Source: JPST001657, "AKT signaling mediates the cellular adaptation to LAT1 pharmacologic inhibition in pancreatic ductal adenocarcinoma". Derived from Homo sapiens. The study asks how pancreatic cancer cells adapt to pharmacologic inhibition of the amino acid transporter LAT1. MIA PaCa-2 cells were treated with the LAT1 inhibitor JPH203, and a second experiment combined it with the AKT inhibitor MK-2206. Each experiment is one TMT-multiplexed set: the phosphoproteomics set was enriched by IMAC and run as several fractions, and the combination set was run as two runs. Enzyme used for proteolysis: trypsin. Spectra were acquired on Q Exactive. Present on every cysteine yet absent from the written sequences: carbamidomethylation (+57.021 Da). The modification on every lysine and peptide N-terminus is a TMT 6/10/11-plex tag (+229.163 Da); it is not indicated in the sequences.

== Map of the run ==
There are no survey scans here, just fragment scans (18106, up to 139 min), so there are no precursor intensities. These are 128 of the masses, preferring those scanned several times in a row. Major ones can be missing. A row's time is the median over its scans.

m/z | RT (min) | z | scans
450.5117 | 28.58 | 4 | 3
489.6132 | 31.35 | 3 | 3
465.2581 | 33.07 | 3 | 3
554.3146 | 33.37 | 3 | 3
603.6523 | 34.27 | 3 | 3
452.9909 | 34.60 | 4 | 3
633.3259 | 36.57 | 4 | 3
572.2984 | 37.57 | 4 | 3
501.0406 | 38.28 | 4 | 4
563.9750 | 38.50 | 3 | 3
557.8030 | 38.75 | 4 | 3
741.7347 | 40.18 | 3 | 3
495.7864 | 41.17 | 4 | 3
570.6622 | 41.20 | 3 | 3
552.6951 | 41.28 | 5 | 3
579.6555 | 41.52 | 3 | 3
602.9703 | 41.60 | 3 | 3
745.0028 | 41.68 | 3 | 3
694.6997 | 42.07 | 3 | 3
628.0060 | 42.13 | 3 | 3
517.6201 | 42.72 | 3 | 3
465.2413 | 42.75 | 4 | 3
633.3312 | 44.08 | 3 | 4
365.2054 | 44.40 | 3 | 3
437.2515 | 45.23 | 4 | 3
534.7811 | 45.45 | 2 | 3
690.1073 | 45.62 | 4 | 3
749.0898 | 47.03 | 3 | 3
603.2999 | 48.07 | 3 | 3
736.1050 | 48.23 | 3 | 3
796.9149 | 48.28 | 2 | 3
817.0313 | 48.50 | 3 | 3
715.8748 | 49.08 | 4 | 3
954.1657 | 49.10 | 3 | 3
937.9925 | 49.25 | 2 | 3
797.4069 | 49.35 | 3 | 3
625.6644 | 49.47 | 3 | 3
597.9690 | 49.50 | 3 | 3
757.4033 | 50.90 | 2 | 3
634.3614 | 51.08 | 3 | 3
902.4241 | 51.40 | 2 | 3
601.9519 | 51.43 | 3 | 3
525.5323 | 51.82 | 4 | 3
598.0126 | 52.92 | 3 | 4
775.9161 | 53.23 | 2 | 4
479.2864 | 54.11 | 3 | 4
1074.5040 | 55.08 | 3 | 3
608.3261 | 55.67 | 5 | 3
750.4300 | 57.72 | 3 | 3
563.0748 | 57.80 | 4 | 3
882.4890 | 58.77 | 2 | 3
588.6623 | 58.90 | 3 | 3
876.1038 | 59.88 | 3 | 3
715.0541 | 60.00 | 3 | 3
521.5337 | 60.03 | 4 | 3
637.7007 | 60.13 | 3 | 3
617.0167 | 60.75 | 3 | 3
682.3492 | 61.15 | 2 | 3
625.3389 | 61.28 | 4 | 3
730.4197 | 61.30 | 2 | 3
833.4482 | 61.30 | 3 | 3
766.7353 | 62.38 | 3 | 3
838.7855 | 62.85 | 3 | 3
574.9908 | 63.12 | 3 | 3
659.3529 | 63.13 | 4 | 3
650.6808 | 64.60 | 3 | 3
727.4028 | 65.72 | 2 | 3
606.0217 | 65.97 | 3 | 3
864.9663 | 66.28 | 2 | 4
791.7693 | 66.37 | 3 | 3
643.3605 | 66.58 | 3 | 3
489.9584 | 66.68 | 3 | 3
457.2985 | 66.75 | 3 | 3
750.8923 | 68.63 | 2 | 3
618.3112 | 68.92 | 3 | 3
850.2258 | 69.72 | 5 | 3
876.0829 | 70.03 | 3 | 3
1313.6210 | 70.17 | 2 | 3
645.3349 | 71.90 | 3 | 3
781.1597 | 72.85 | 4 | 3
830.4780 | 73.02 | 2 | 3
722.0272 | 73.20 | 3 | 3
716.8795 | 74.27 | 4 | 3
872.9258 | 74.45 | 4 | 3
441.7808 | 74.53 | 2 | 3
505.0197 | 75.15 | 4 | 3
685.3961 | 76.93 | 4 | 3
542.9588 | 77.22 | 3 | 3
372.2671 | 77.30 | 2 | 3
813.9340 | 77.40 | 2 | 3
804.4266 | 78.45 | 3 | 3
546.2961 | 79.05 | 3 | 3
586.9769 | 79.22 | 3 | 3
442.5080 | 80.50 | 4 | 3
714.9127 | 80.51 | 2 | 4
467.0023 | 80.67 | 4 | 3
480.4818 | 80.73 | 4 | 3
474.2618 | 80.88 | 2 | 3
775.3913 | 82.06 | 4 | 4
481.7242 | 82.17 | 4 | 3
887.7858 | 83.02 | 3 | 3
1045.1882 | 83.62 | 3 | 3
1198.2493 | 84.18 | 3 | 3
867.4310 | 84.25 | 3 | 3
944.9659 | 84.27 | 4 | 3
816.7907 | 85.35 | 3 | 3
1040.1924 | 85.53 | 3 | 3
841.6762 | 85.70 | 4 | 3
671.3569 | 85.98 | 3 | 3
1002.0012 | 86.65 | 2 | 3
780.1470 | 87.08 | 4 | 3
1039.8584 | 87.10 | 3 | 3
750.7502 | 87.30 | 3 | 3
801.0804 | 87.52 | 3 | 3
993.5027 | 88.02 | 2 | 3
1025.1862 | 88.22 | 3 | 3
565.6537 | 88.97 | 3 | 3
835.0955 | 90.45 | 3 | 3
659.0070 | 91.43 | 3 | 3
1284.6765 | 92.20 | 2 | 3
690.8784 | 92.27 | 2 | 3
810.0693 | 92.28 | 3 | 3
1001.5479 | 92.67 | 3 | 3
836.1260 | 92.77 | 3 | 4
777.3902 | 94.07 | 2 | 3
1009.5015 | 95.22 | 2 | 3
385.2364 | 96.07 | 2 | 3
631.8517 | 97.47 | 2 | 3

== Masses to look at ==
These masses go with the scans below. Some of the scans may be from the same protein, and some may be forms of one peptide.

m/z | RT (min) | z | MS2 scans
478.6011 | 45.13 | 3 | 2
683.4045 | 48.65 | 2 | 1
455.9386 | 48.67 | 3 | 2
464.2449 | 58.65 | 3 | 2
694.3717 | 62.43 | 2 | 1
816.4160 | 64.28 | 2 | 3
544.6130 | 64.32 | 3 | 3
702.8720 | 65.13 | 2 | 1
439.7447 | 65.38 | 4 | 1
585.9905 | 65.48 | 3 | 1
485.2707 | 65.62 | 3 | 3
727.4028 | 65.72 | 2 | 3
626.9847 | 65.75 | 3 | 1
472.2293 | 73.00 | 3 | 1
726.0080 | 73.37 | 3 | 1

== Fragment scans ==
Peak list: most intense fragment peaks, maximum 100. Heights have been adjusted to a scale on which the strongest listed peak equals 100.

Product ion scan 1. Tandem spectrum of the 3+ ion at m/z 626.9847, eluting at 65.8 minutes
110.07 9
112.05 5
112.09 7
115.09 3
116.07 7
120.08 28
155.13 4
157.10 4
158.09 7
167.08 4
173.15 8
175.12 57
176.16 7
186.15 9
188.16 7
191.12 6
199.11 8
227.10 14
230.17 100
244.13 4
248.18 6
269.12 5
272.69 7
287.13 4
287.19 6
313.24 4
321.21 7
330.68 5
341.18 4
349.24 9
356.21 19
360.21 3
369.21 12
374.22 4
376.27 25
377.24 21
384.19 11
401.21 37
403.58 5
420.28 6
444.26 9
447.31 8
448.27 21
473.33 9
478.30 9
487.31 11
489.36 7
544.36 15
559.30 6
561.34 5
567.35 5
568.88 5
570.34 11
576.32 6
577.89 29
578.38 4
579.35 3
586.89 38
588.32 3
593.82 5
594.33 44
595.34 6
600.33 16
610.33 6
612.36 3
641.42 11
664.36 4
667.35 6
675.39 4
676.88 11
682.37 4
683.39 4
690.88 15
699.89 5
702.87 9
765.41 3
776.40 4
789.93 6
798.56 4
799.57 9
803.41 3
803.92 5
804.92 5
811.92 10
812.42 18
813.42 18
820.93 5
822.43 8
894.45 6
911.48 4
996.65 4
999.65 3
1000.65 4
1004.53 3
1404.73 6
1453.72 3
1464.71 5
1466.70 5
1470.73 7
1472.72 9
Fragment ions: 230.17 whole tag, 175.12 y1, 594.33 p-H3PO4³⁺, 401.21 y3, 120.08 immonium F, 448.27 b2, 377.24 b1, 690.88 b8-H3PO4²⁺, 384.19 y3-NH3, 349.24 a1, 702.87 y10-H3PO4²⁺, 444.26 y5²⁺, 158.09 y1-NH3, 112.09 immonium R-NH3, 559.30 y7²⁺, 894.45 b6-H3PO4, 667.35 y9-H3PO4²⁺, 420.28 a2, 1404.73 y10-H3PO4, 595.34 b3, 567.35 a3, 803.92 b10-H3PO4²⁺, 593.82 y8-H3PO4²⁺, 664.36 b4-H3PO4, 287.13 y2-NH3, 765.41 b5-H3PO4
Proposed sequence: FAFS[Phospho]TEKEPER - 60% or FAFST[Phospho]EKEPER - 40%
These differ only in where the modification sits.

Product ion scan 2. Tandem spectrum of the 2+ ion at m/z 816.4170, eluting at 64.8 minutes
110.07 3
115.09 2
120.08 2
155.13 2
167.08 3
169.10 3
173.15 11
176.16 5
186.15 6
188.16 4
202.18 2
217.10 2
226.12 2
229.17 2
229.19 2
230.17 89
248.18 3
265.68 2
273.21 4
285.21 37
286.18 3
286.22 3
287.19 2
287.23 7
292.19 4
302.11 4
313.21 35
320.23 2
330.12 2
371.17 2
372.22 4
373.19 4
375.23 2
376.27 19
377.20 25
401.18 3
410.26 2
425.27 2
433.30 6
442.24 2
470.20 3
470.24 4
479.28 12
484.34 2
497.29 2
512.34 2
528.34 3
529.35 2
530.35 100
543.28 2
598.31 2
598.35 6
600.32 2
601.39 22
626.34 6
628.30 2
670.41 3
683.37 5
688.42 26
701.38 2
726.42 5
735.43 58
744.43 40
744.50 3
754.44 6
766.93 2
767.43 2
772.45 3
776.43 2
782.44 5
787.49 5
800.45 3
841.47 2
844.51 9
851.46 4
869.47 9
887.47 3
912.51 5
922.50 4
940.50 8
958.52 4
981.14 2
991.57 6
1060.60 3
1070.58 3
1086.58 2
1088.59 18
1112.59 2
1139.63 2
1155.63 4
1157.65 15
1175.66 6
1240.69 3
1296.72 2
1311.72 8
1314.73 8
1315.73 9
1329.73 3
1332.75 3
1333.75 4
Fragment ions: 530.35 y3, 230.17 whole tag, 688.42 y5, 377.20 b1, 601.39 y4, 376.27 y1, 1157.65 y10-H3PO4, 844.51 y7, 991.57 y8, 433.30 y2, 787.49 y6, 1060.60 y9-H3PO4, 670.41 y5-H2O, 767.43 p-H3PO4²⁺, 543.28 b3-H3PO4, 120.08 immonium F, 226.12 int(APG), 410.26 b2-CH4SO, 512.34 y3-H2O
Proposed sequence: M[Oxidation]PS[Phospho]FGVSAPGK - 99%

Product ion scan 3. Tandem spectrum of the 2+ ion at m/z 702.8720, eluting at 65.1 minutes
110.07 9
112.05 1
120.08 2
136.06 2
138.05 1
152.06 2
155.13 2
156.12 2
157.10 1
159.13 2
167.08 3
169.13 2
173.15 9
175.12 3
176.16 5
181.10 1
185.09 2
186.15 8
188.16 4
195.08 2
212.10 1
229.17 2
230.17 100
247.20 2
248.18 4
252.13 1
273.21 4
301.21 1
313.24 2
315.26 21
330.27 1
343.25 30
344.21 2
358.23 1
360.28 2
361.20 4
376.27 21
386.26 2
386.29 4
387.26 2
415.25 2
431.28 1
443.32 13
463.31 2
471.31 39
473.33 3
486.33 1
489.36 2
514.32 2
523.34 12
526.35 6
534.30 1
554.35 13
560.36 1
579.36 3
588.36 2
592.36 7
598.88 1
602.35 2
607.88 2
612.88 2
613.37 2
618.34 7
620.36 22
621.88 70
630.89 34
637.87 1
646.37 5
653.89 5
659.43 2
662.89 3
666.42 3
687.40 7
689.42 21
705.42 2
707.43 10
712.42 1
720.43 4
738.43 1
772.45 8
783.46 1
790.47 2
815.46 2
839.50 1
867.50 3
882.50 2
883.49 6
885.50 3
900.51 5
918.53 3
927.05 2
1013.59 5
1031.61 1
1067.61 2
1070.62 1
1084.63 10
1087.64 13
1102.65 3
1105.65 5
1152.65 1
Fragment ions: 230.17 whole tag, 471.31 b2, 343.25 b1, 689.42 y4-H3PO4, 376.27 y1, 315.26 a1, 554.35 b3-CH4SO, 443.32 a2, 523.34 y2, 618.34 b3, 592.36 y3-H3PO4, 653.89 p-H3PO4²⁺, 120.08 immonium F
Proposed sequence: LQM[Oxidation]PS[Phospho]FK - 99%

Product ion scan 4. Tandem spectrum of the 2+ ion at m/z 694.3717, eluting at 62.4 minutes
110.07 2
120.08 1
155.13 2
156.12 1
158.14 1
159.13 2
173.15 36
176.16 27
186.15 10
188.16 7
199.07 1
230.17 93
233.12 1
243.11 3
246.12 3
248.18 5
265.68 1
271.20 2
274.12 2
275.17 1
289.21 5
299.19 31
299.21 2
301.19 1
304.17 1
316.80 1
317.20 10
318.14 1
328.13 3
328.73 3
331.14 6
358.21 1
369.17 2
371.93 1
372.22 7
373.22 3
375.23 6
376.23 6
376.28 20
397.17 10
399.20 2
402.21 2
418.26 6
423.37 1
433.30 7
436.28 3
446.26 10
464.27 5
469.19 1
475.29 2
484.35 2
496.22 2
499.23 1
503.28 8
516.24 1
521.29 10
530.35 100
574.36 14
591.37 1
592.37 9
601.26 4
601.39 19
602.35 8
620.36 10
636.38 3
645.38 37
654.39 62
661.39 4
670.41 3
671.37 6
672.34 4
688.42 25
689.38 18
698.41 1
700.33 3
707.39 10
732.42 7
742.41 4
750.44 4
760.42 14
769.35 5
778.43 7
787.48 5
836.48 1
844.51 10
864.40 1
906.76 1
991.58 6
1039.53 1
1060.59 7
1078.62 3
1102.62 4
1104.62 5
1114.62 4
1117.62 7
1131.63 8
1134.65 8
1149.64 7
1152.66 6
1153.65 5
Compared with scan 2, this peptide measures about 244.09 Da lighter. Shared peaks include scan 2's y1, y2, y3, y4, y5, y6, y7 and y8.
Fragment ions: 530.35 y3, 230.17 whole tag, 645.38 p-H3PO4²⁺, 688.42 y5, 376.28 y1, 601.39 y4, 689.38 b5-H3PO4, 760.42 b6-H3PO4, 446.26 b2-H3PO4, 844.51 y7, 397.17 b1, 503.28 b3-H3PO4, 602.35 b4-H3PO4, 433.30 y2, 991.58 y8, 787.48 y6, 769.35 b5-H2O, 672.34 a4, 601.26 b3, 700.33 b4, 670.41 y5-H2O, 369.17 a1, 516.24 a2, 120.08 immonium F, 304.17 int(FGV)
Proposed sequence: S[Phospho]FGVSAPGK - 99%

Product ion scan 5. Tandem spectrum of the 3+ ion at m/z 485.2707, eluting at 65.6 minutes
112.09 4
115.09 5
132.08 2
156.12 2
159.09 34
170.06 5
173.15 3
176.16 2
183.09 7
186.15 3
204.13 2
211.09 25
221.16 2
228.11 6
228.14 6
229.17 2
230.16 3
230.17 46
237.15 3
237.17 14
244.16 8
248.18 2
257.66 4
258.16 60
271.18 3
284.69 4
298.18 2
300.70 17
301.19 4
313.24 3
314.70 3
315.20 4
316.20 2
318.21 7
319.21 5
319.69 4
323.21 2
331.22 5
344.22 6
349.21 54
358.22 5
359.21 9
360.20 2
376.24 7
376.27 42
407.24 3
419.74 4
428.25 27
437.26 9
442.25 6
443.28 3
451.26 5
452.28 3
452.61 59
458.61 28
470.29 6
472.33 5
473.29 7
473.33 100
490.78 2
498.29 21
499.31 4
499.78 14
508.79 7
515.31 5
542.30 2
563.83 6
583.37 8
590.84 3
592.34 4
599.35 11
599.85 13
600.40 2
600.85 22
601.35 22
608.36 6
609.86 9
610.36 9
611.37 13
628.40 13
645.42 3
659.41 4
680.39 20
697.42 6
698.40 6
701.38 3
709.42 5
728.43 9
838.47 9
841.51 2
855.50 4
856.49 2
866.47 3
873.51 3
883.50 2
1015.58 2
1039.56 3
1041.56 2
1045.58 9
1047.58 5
Fragment ions: 473.33 y2, 258.16 b2²⁺, 452.61 p-H3PO4³⁺, 349.21 b4-H3PO4²⁺, 230.17 whole tag, 376.27 y1, 159.09 immonium W, 498.29 b2-NH3, 237.17 y2²⁺, 628.40 b3, 611.37 b3-NH3, 359.21 b1, 728.43 y4-H3PO4, 697.42 b4-H3PO4, 442.25 b5-H3PO4²⁺, 515.31 b2, 331.22 a1, 659.41 y3, 112.09 immonium R-NH3, 499.31 y6-H3PO4²⁺, 314.70 b3²⁺, 841.51 y5-H3PO4, 600.40 a3, 490.78 b6-H3PO4²⁺, 883.50 b5-H3PO4
Proposed sequence: ERLS[Phospho]WPK - 99%

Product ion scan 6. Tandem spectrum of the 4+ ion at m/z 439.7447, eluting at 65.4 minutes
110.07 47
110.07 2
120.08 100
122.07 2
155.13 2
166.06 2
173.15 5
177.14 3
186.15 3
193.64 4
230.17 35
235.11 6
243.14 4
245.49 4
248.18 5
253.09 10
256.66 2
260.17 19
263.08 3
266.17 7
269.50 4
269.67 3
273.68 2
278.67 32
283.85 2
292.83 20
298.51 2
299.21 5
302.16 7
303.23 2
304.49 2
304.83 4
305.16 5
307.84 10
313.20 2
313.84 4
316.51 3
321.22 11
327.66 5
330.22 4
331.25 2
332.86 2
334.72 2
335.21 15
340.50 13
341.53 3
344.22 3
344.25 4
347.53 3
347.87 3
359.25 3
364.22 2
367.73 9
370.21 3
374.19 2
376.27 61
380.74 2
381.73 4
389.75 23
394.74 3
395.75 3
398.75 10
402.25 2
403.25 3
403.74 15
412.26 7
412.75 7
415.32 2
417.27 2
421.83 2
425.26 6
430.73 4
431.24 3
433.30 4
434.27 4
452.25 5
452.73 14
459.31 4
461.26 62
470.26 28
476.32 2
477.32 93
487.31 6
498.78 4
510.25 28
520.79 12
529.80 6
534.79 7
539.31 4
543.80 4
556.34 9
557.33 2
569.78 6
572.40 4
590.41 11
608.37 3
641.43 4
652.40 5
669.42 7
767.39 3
Fragment ions: 120.08 immonium F, 477.32 y2, 461.26 b6-H3PO4²⁺, 376.27 y1, 110.07 immonium H, 230.17 whole tag, 278.67 b3-H3PO4²⁺, 510.25 b6²⁺, 335.21 b4-H3PO4²⁺, 403.74 b5-H3PO4²⁺, 452.73 b5²⁺, 340.50 b6³⁺, 590.41 y3, 253.09 int(HD), 556.34 b3-H3PO4, 669.42 b4-H3PO4, 302.16 b5³⁺, 534.79 b7-H3PO4²⁺, 327.66 b3²⁺, 193.64 b1²⁺, 459.31 y2-H2O, 572.40 y3-H2O, 767.39 b4, 359.25 y1-NH3
Proposed sequence: RTS[Phospho]IHDFLTK - 65% or RT[Phospho]SIHDFLTK - 35%
These differ only in where the modification sits.

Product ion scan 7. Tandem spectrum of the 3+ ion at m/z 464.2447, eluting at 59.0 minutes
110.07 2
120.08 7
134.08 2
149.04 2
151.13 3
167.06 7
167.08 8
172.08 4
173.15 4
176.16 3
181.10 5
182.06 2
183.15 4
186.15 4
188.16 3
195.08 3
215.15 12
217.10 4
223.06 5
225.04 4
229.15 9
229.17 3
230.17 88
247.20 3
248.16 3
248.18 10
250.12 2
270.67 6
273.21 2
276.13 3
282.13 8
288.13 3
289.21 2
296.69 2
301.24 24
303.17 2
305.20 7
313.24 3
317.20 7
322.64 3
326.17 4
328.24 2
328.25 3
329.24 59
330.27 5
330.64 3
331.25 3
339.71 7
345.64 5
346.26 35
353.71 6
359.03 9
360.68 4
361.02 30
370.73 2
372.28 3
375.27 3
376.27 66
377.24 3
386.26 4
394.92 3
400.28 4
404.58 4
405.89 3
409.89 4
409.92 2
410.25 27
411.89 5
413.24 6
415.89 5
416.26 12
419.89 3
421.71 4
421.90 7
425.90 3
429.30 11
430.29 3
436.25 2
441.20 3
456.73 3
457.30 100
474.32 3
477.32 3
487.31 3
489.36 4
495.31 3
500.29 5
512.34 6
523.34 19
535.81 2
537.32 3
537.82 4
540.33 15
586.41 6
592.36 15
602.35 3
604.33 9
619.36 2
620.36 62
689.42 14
Fragment ions: 457.30 b2, 230.17 whole tag, 376.27 y1, 329.24 b1, 301.24 a1, 523.34 y2, 592.36 y3-H3PO4, 540.33 b3-CH4SO, 689.42 y4-H3PO4, 429.30 a2, 604.33 b3, 120.08 immonium F, 296.69 y3-H3PO4²⁺
Proposed sequence: VQM[Oxidation]PS[Phospho]FK - 99%

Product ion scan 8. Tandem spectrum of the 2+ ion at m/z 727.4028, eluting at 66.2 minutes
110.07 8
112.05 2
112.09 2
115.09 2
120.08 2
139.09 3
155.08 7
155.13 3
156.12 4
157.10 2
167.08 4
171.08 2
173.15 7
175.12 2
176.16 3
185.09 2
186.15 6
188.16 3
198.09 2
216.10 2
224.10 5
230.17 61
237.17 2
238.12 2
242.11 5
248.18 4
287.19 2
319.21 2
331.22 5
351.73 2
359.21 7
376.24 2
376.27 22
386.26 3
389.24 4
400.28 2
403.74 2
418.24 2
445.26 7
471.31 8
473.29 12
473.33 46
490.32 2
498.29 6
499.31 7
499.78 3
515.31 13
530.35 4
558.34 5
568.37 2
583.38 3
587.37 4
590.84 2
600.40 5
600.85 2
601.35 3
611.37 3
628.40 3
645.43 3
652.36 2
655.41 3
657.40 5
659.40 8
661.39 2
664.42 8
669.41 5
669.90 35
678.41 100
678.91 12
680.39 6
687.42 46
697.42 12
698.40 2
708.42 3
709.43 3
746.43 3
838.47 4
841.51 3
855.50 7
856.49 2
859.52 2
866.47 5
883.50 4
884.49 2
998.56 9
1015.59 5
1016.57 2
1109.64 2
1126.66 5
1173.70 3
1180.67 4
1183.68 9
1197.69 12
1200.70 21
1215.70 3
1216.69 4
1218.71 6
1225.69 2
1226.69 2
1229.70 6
Same neutral mass as scan 5, in a different charge state. Recurring here: that scan's b1, b2, b3, y1 and y2.
Fragment ions: 678.41 p-H3PO4²⁺, 230.17 whole tag, 473.33 y2, 376.27 y1, 515.31 b2, 697.42 b4-H3PO4, 499.31 y6-H3PO4²⁺, 359.21 b1, 498.29 b2-NH3, 331.22 a1, 600.40 a3, 883.50 b5-H3PO4, 628.40 b3, 841.51 y5-H3PO4, 611.37 b3-NH3, 112.09 immonium R-NH3
Proposed sequence: ERLS[Phospho]WPK - 99%

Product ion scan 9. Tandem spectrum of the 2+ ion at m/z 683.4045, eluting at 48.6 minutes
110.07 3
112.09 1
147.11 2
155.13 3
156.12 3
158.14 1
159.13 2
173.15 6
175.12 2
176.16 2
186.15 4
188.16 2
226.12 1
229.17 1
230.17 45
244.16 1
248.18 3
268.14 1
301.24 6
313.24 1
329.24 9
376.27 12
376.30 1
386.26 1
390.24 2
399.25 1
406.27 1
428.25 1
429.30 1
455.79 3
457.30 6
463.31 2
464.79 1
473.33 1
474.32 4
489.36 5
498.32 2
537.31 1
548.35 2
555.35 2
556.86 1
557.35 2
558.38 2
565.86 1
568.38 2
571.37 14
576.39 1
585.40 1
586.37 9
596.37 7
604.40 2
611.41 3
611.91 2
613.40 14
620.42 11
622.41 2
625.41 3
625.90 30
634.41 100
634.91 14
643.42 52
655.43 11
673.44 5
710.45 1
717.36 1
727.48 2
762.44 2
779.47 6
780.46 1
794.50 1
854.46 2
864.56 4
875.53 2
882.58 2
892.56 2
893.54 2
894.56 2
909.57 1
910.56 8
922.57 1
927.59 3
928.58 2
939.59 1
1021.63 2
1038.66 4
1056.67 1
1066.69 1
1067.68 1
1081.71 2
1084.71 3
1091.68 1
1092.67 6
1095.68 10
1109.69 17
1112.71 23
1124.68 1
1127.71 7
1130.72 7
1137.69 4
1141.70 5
Fragment ions: 634.41 p-H3PO4²⁺, 230.17 whole tag, 613.40 b3, 376.27 y1, 655.43 y4-H3PO4, 329.24 b1, 596.37 b3-NH3, 779.47 b5-H3PO4, 301.24 a1, 457.30 b2, 489.36 y2, 892.56 b6-H3PO4, 390.24 b5-H3PO4²⁺, 558.38 y3-H3PO4, 585.40 a3, 112.09 immonium R-NH3, 406.27 y5-H3PO4²⁺, 710.45 b4, 429.30 a2, 939.59 y6-H3PO4
Proposed sequence: VQRPS[Phospho]LK - 99%

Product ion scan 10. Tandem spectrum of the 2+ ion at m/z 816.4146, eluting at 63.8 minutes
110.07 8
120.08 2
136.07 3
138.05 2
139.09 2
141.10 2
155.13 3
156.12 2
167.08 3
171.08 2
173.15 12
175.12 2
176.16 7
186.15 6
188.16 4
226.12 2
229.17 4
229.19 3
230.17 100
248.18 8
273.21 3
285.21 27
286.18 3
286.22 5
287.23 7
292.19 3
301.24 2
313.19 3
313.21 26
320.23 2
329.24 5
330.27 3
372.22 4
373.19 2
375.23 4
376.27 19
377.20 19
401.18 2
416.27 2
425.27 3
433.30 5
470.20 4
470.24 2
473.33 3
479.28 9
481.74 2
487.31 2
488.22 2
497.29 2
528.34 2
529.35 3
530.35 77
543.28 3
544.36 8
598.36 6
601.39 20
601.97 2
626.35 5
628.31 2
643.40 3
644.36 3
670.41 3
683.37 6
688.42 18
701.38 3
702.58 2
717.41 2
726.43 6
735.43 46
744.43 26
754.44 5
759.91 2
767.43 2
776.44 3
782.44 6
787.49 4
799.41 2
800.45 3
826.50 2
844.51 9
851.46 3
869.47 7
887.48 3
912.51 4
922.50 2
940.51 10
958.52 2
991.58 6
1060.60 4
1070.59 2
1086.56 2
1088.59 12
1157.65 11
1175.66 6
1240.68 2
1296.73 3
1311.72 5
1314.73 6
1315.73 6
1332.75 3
Same precursor as scan 2. Shared peaks include scan 2's y1, y2, y3, y4, y5, y6, y7 and y8.
Fragment ions: 230.17 whole tag, 530.35 y3, 601.39 y4, 376.27 y1, 377.20 b1, 688.42 y5, 1157.65 y10-H3PO4, 844.51 y7, 991.58 y8, 433.30 y2, 1060.60 y9-H3PO4, 787.49 y6, 543.28 b3-H3PO4, 670.41 y5-H2O, 416.27 y2-NH3, 226.12 int(APG), 767.43 p-H3PO4²⁺, 120.08 immonium F, 826.50 y7-H2O
Proposed sequence: M[Oxidation]PS[Phospho]FGVSAPGK - 99%

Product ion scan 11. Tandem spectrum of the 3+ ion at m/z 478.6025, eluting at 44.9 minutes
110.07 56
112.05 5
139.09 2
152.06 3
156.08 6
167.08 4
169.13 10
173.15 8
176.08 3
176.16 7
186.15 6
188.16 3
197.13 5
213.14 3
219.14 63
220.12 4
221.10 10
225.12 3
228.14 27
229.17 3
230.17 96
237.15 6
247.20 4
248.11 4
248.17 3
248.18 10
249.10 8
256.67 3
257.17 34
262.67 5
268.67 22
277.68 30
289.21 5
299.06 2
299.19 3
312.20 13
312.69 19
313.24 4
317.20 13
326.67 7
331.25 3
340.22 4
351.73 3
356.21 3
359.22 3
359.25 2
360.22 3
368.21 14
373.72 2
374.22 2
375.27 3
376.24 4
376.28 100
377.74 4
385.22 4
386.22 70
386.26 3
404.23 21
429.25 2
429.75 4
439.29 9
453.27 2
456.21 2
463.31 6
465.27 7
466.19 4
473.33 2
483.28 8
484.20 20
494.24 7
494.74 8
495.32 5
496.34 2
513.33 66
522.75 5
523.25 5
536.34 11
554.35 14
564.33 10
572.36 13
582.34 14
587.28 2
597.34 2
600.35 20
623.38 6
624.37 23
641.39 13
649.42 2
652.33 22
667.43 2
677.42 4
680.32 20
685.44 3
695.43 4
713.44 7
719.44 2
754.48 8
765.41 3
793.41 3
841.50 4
Fragment ions: 376.28 y1, 230.17 whole tag, 386.22 b2-H3PO4, 513.33 y2, 110.07 immonium H, 257.17 y2²⁺, 624.37 y3-NH3, 652.33 a4, 484.20 b2, 680.32 b4, 312.69 y3-NH3²⁺, 582.34 b4-H3PO4, 641.39 y3, 317.20 b1, 169.13 int(PV-CO), 483.28 b3-H3PO4, 754.48 y4, 623.38 y3-H2O, 495.32 y2-H2O, 197.13 int(PV), 289.21 a1, 466.19 b2-H2O, 695.43 b5-H3PO4, 377.74 y4²⁺, 765.41 a5, 793.41 b5, 456.21 a2, 359.25 y1-NH3
Proposed sequence: SS[Phospho]PVLQHK - 98%

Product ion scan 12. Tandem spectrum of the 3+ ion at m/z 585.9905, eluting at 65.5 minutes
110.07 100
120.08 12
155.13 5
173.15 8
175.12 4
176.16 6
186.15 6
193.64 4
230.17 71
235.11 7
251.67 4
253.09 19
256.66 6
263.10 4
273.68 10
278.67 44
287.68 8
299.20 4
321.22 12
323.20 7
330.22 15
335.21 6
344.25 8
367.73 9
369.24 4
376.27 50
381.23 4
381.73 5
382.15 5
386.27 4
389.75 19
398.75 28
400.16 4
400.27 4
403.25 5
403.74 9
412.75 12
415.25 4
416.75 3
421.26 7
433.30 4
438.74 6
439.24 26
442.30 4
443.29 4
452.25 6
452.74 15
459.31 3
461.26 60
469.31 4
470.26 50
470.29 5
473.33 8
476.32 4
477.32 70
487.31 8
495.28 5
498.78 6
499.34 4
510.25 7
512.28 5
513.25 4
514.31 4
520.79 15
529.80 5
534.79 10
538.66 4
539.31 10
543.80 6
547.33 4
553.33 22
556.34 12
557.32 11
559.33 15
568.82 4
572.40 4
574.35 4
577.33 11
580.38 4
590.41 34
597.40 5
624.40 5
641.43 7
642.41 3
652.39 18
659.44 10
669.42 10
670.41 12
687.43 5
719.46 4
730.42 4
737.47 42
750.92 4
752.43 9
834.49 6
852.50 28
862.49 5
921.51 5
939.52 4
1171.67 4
Fragment ions: 110.07 immonium H, 230.17 whole tag, 477.32 y2, 461.26 b6-H3PO4²⁺, 376.27 y1, 278.67 b3-H3PO4²⁺, 737.47 y4, 590.41 y3, 852.50 y5, 553.33 p-H3PO4³⁺, 253.09 int(HD), 556.34 b3-H3PO4, 120.08 immonium F, 534.79 b7-H3PO4²⁺, 669.42 b4-H3PO4, 403.74 b5-H3PO4²⁺, 510.25 b6²⁺, 235.11 int(DF-CO), 834.49 y5-H2O, 335.21 b4-H3PO4²⁺, 495.28 y6²⁺, 921.51 b6-H3PO4, 470.29 b2-NH3, 386.27 b1, 513.25 int(IHDF), 400.16 int(HDF), 369.24 y4²⁺, 719.46 y4-H2O, 263.10 int(DF), 193.64 b1²⁺, 1171.67 y8-H3PO4, 469.31 b2-H2O, 572.40 y3-H2O, 459.31 y2-H2O
Proposed sequence: RTS[Phospho]IHDFLTK - 98%

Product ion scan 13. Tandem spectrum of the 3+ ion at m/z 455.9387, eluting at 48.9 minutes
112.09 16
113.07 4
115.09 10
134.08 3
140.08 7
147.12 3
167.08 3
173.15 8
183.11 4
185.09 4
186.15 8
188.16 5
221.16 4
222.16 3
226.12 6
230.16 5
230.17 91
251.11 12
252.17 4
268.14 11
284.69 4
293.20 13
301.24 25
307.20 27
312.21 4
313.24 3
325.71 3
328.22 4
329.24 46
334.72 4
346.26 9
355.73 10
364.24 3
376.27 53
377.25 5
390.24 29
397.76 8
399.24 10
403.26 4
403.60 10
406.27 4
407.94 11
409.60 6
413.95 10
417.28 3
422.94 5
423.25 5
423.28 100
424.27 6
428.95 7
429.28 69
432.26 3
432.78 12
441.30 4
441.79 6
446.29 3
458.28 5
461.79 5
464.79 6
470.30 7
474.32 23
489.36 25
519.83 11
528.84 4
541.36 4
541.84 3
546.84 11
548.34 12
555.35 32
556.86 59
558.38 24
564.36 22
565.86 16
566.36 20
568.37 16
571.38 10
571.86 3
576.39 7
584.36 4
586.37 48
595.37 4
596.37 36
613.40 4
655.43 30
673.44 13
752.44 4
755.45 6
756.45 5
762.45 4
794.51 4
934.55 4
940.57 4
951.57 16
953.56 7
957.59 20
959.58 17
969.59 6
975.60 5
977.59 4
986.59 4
The same neutral mass as scan 9, in a different charge state and at about the same time. Recurring here: scan 9's b1, b3, y1 and y2.
Fragment ions: 423.28 p-H3PO4³⁺, 230.17 whole tag, 376.27 y1, 329.24 b1, 596.37 b3-NH3, 655.43 y4-H3PO4, 390.24 b5-H3PO4²⁺, 307.20 b3²⁺, 301.24 a1, 489.36 y2, 558.38 y3-H3PO4, 112.09 immonium R-NH3, 355.73 b4²⁺, 470.30 y6-H3PO4²⁺, 328.22 y4-H3PO4²⁺, 613.40 b3, 406.27 y5-H3PO4²⁺
Proposed sequence: VQRPS[Phospho]LK - 99%

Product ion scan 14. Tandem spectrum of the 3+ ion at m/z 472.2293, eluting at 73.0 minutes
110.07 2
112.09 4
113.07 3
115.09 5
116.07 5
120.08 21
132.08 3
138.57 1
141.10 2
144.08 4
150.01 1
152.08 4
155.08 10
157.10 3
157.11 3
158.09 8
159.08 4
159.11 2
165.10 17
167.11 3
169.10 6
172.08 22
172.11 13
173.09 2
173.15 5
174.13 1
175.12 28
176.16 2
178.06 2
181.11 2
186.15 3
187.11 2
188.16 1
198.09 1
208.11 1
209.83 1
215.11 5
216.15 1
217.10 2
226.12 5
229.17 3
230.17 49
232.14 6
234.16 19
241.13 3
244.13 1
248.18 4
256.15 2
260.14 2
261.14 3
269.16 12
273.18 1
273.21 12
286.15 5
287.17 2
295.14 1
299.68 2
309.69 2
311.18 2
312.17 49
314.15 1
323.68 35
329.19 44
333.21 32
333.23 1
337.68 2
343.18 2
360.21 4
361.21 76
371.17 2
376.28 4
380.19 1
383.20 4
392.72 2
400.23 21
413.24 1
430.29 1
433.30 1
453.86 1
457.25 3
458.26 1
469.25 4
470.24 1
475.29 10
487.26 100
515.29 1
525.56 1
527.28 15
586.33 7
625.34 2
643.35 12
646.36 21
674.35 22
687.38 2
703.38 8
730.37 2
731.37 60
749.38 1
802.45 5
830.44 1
Fragment ions: 487.26 y5, 361.21 b1, 731.37 b5-H3PO4, 312.17 y3-NH3, 230.17 whole tag, 329.19 y3, 333.21 a1, 175.12 y1, 674.35 b4-H3PO4, 400.23 y4, 120.08 immonium F, 165.10 y3²⁺, 527.28 b3-H3PO4, 643.35 y7, 155.08 int(PG), 158.09 y1-NH3, 586.33 y6, 169.10 int(AP), 232.14 y2, 215.11 y2-NH3, 226.12 int(APG), 112.09 immonium R-NH3, 469.25 y5-H2O, 159.08 int(SA), 383.20 y4-NH3, 157.10 int(GV), 157.11 y1-H2O, 187.11 int(VS), 625.34 y7-H2O, 311.18 y3-H2O, 159.11 int(VS-CO), 141.10 int(AP-CO), 458.26 b2, 830.44 b6-H3PO4, 470.24 y5-NH3, 244.13 int(GVS)
Proposed sequence: MPS[Phospho]FGVSAPGR - 99%

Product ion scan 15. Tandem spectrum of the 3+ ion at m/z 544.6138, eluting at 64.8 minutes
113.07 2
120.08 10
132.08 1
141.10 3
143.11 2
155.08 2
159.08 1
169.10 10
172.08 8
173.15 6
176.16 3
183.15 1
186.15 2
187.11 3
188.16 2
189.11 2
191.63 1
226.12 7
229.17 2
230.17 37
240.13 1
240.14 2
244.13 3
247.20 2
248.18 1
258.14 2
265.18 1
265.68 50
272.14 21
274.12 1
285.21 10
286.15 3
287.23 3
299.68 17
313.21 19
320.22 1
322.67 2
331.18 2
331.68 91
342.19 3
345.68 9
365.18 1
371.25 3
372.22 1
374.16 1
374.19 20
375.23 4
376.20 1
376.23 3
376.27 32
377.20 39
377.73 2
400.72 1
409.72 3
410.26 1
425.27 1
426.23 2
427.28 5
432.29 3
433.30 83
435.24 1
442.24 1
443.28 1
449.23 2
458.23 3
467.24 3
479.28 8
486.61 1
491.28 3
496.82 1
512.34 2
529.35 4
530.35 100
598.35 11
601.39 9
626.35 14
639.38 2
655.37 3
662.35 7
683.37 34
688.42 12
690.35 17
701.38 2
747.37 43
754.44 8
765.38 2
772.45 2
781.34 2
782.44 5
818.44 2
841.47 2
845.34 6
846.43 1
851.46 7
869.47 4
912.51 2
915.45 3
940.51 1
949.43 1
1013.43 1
Same neutral mass as scan 2, at another charge and at about the same time. Shared peaks include scan 2's b1, y1, y2, y3, y4 and y5.
Fragment ions: 530.35 y3, 433.30 y2, 265.68 y3²⁺, 747.37 b5-H3PO4, 377.20 b1, 230.17 whole tag, 376.27 y1, 690.35 b4-H3PO4, 688.42 y5, 169.10 int(AP), 120.08 immonium F, 601.39 y4, 226.12 int(APG), 845.34 b5, 141.10 int(AP-CO), 244.13 int(GVS), 187.11 int(VS), 258.14 int(VSA), 781.34 b5-CH4SO, 512.34 y3-H2O, 155.08 int(PG), 240.13 int(VSA-H2O), 159.08 int(SA), 410.26 b2-CH4SO, 1013.43 b7-H2O, 846.43 b6-H3PO4
Proposed sequence: M[Oxidation]PS[Phospho]FGVSAPGK - 99%

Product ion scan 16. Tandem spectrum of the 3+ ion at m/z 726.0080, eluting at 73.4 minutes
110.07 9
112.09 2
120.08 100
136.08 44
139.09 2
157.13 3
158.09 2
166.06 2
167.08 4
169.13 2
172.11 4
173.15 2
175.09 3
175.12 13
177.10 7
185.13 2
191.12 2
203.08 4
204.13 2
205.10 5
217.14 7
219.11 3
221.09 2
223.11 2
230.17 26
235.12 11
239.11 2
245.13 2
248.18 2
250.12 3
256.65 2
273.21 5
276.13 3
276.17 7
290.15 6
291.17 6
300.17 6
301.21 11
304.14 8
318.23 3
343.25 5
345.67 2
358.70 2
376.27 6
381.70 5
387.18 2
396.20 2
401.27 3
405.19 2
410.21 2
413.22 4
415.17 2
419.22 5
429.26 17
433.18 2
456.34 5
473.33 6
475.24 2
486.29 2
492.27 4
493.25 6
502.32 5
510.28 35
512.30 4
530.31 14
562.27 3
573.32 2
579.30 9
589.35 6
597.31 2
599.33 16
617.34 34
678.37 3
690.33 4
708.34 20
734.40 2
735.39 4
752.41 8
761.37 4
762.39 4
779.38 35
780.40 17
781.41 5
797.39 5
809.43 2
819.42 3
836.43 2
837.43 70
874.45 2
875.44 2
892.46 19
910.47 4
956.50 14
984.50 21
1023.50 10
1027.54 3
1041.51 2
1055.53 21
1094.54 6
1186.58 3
Fragment ions: 120.08 immonium F, 837.43 b6, 136.08 immonium Y, 510.28 y4, 779.38 y7-H3PO4, 617.34 b4, 230.17 whole tag, 984.50 b7, 1055.53 b8, 708.34 y6-H3PO4, 892.46 y8-H3PO4, 429.26 b2, 599.33 b4-H2O, 530.31 b3, 956.50 a7, 175.12 y1, 235.12 int(PH), 301.21 b1, 1023.50 y9-H3PO4, 579.30 y5-H3PO4, 110.07 immonium H, 276.17 y2, 217.14 int(ML-CO), 177.10 int(GF-CO), 589.35 a4, 290.15 y5-H3PO4²⁺, 1094.54 y10-H3PO4, 493.25 y4-NH3, 502.32 a3, 205.10 int(GF), 273.21 a1, 512.30 b3-H2O, 203.08 int(AM), 413.22 y3, 492.27 y4-H2O, 762.39 b5-H2O, 1027.54 a8, 401.27 a2, 175.09 int(AM-CO), 219.11 int(FA), 1186.58 b9, 276.13 int(GFA), 819.42 b6-H2O, 157.13 int(LA-CO), 809.43 a6, 396.20 y3-NH3, 245.13 int(ML), 239.11 int(HT), 158.09 y1-NH3, 221.09 int(YG), 191.12 int(FA-CO), 185.13 int(LA), 112.09 immonium R-NH3
Proposed sequence: AQTSYGFAMLAES[Phospho]PHTR - 99%

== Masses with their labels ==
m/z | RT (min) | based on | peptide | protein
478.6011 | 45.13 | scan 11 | SS[Phospho]PVLQHK | CCDC88A
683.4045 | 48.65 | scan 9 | VQRPS[Phospho]LK | AHNAK2 (or a close relative)
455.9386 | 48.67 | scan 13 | VQRPS[Phospho]LK | AHNAK2 (or a close relative)
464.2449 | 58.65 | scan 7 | VQM[Oxidation]PS[Phospho]FK | AHNAK2
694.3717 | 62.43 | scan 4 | S[Phospho]FGVSAPGK | AHNAK2
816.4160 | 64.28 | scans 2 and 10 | M[Oxidation]PS[Phospho]FGVSAPGK | AHNAK2
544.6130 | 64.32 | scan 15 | M[Oxidation]PS[Phospho]FGVSAPGK | AHNAK2
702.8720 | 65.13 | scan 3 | LQM[Oxidation]PS[Phospho]FK | AHNAK2
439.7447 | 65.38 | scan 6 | RTS[Phospho]IHDFLTK (site uncertain) | CCDC88A
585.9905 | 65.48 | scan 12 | RTS[Phospho]IHDFLTK | CCDC88A
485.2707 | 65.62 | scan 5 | ERLS[Phospho]WPK | AHNAK2
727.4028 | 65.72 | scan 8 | ERLS[Phospho]WPK | AHNAK2
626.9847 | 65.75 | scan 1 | FAFS[Phospho]TEKEPER (site uncertain) | AHNAK2
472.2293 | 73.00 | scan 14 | MPS[Phospho]FGVSAPGR | AHNAK2
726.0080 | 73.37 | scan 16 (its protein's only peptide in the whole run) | AQTSYGFAMLAES[Phospho]PHTR | C2CD4C (rests on one peptide)

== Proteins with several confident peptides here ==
- Scans 1, 2, 3, 4, 5, 7, 8, 9, 10, 13, 14 and 15: 8 peptides of Protein AHNAK2 (AHNAK2, Q8IVF2). These scans cover residues 257-263, 494-504, 761-767, 840-850, 1414-1420, 1579-1585 and 1995-2005 of its 5795 residues. 1 of the peptides could also come from a close relative.
- Scans 6, 11 and 12: 2 peptides of Girdin (CCDC88A, Q3V6T2). These scans cover residues 1652-1659 and 1818-1827 of its 1871 residues.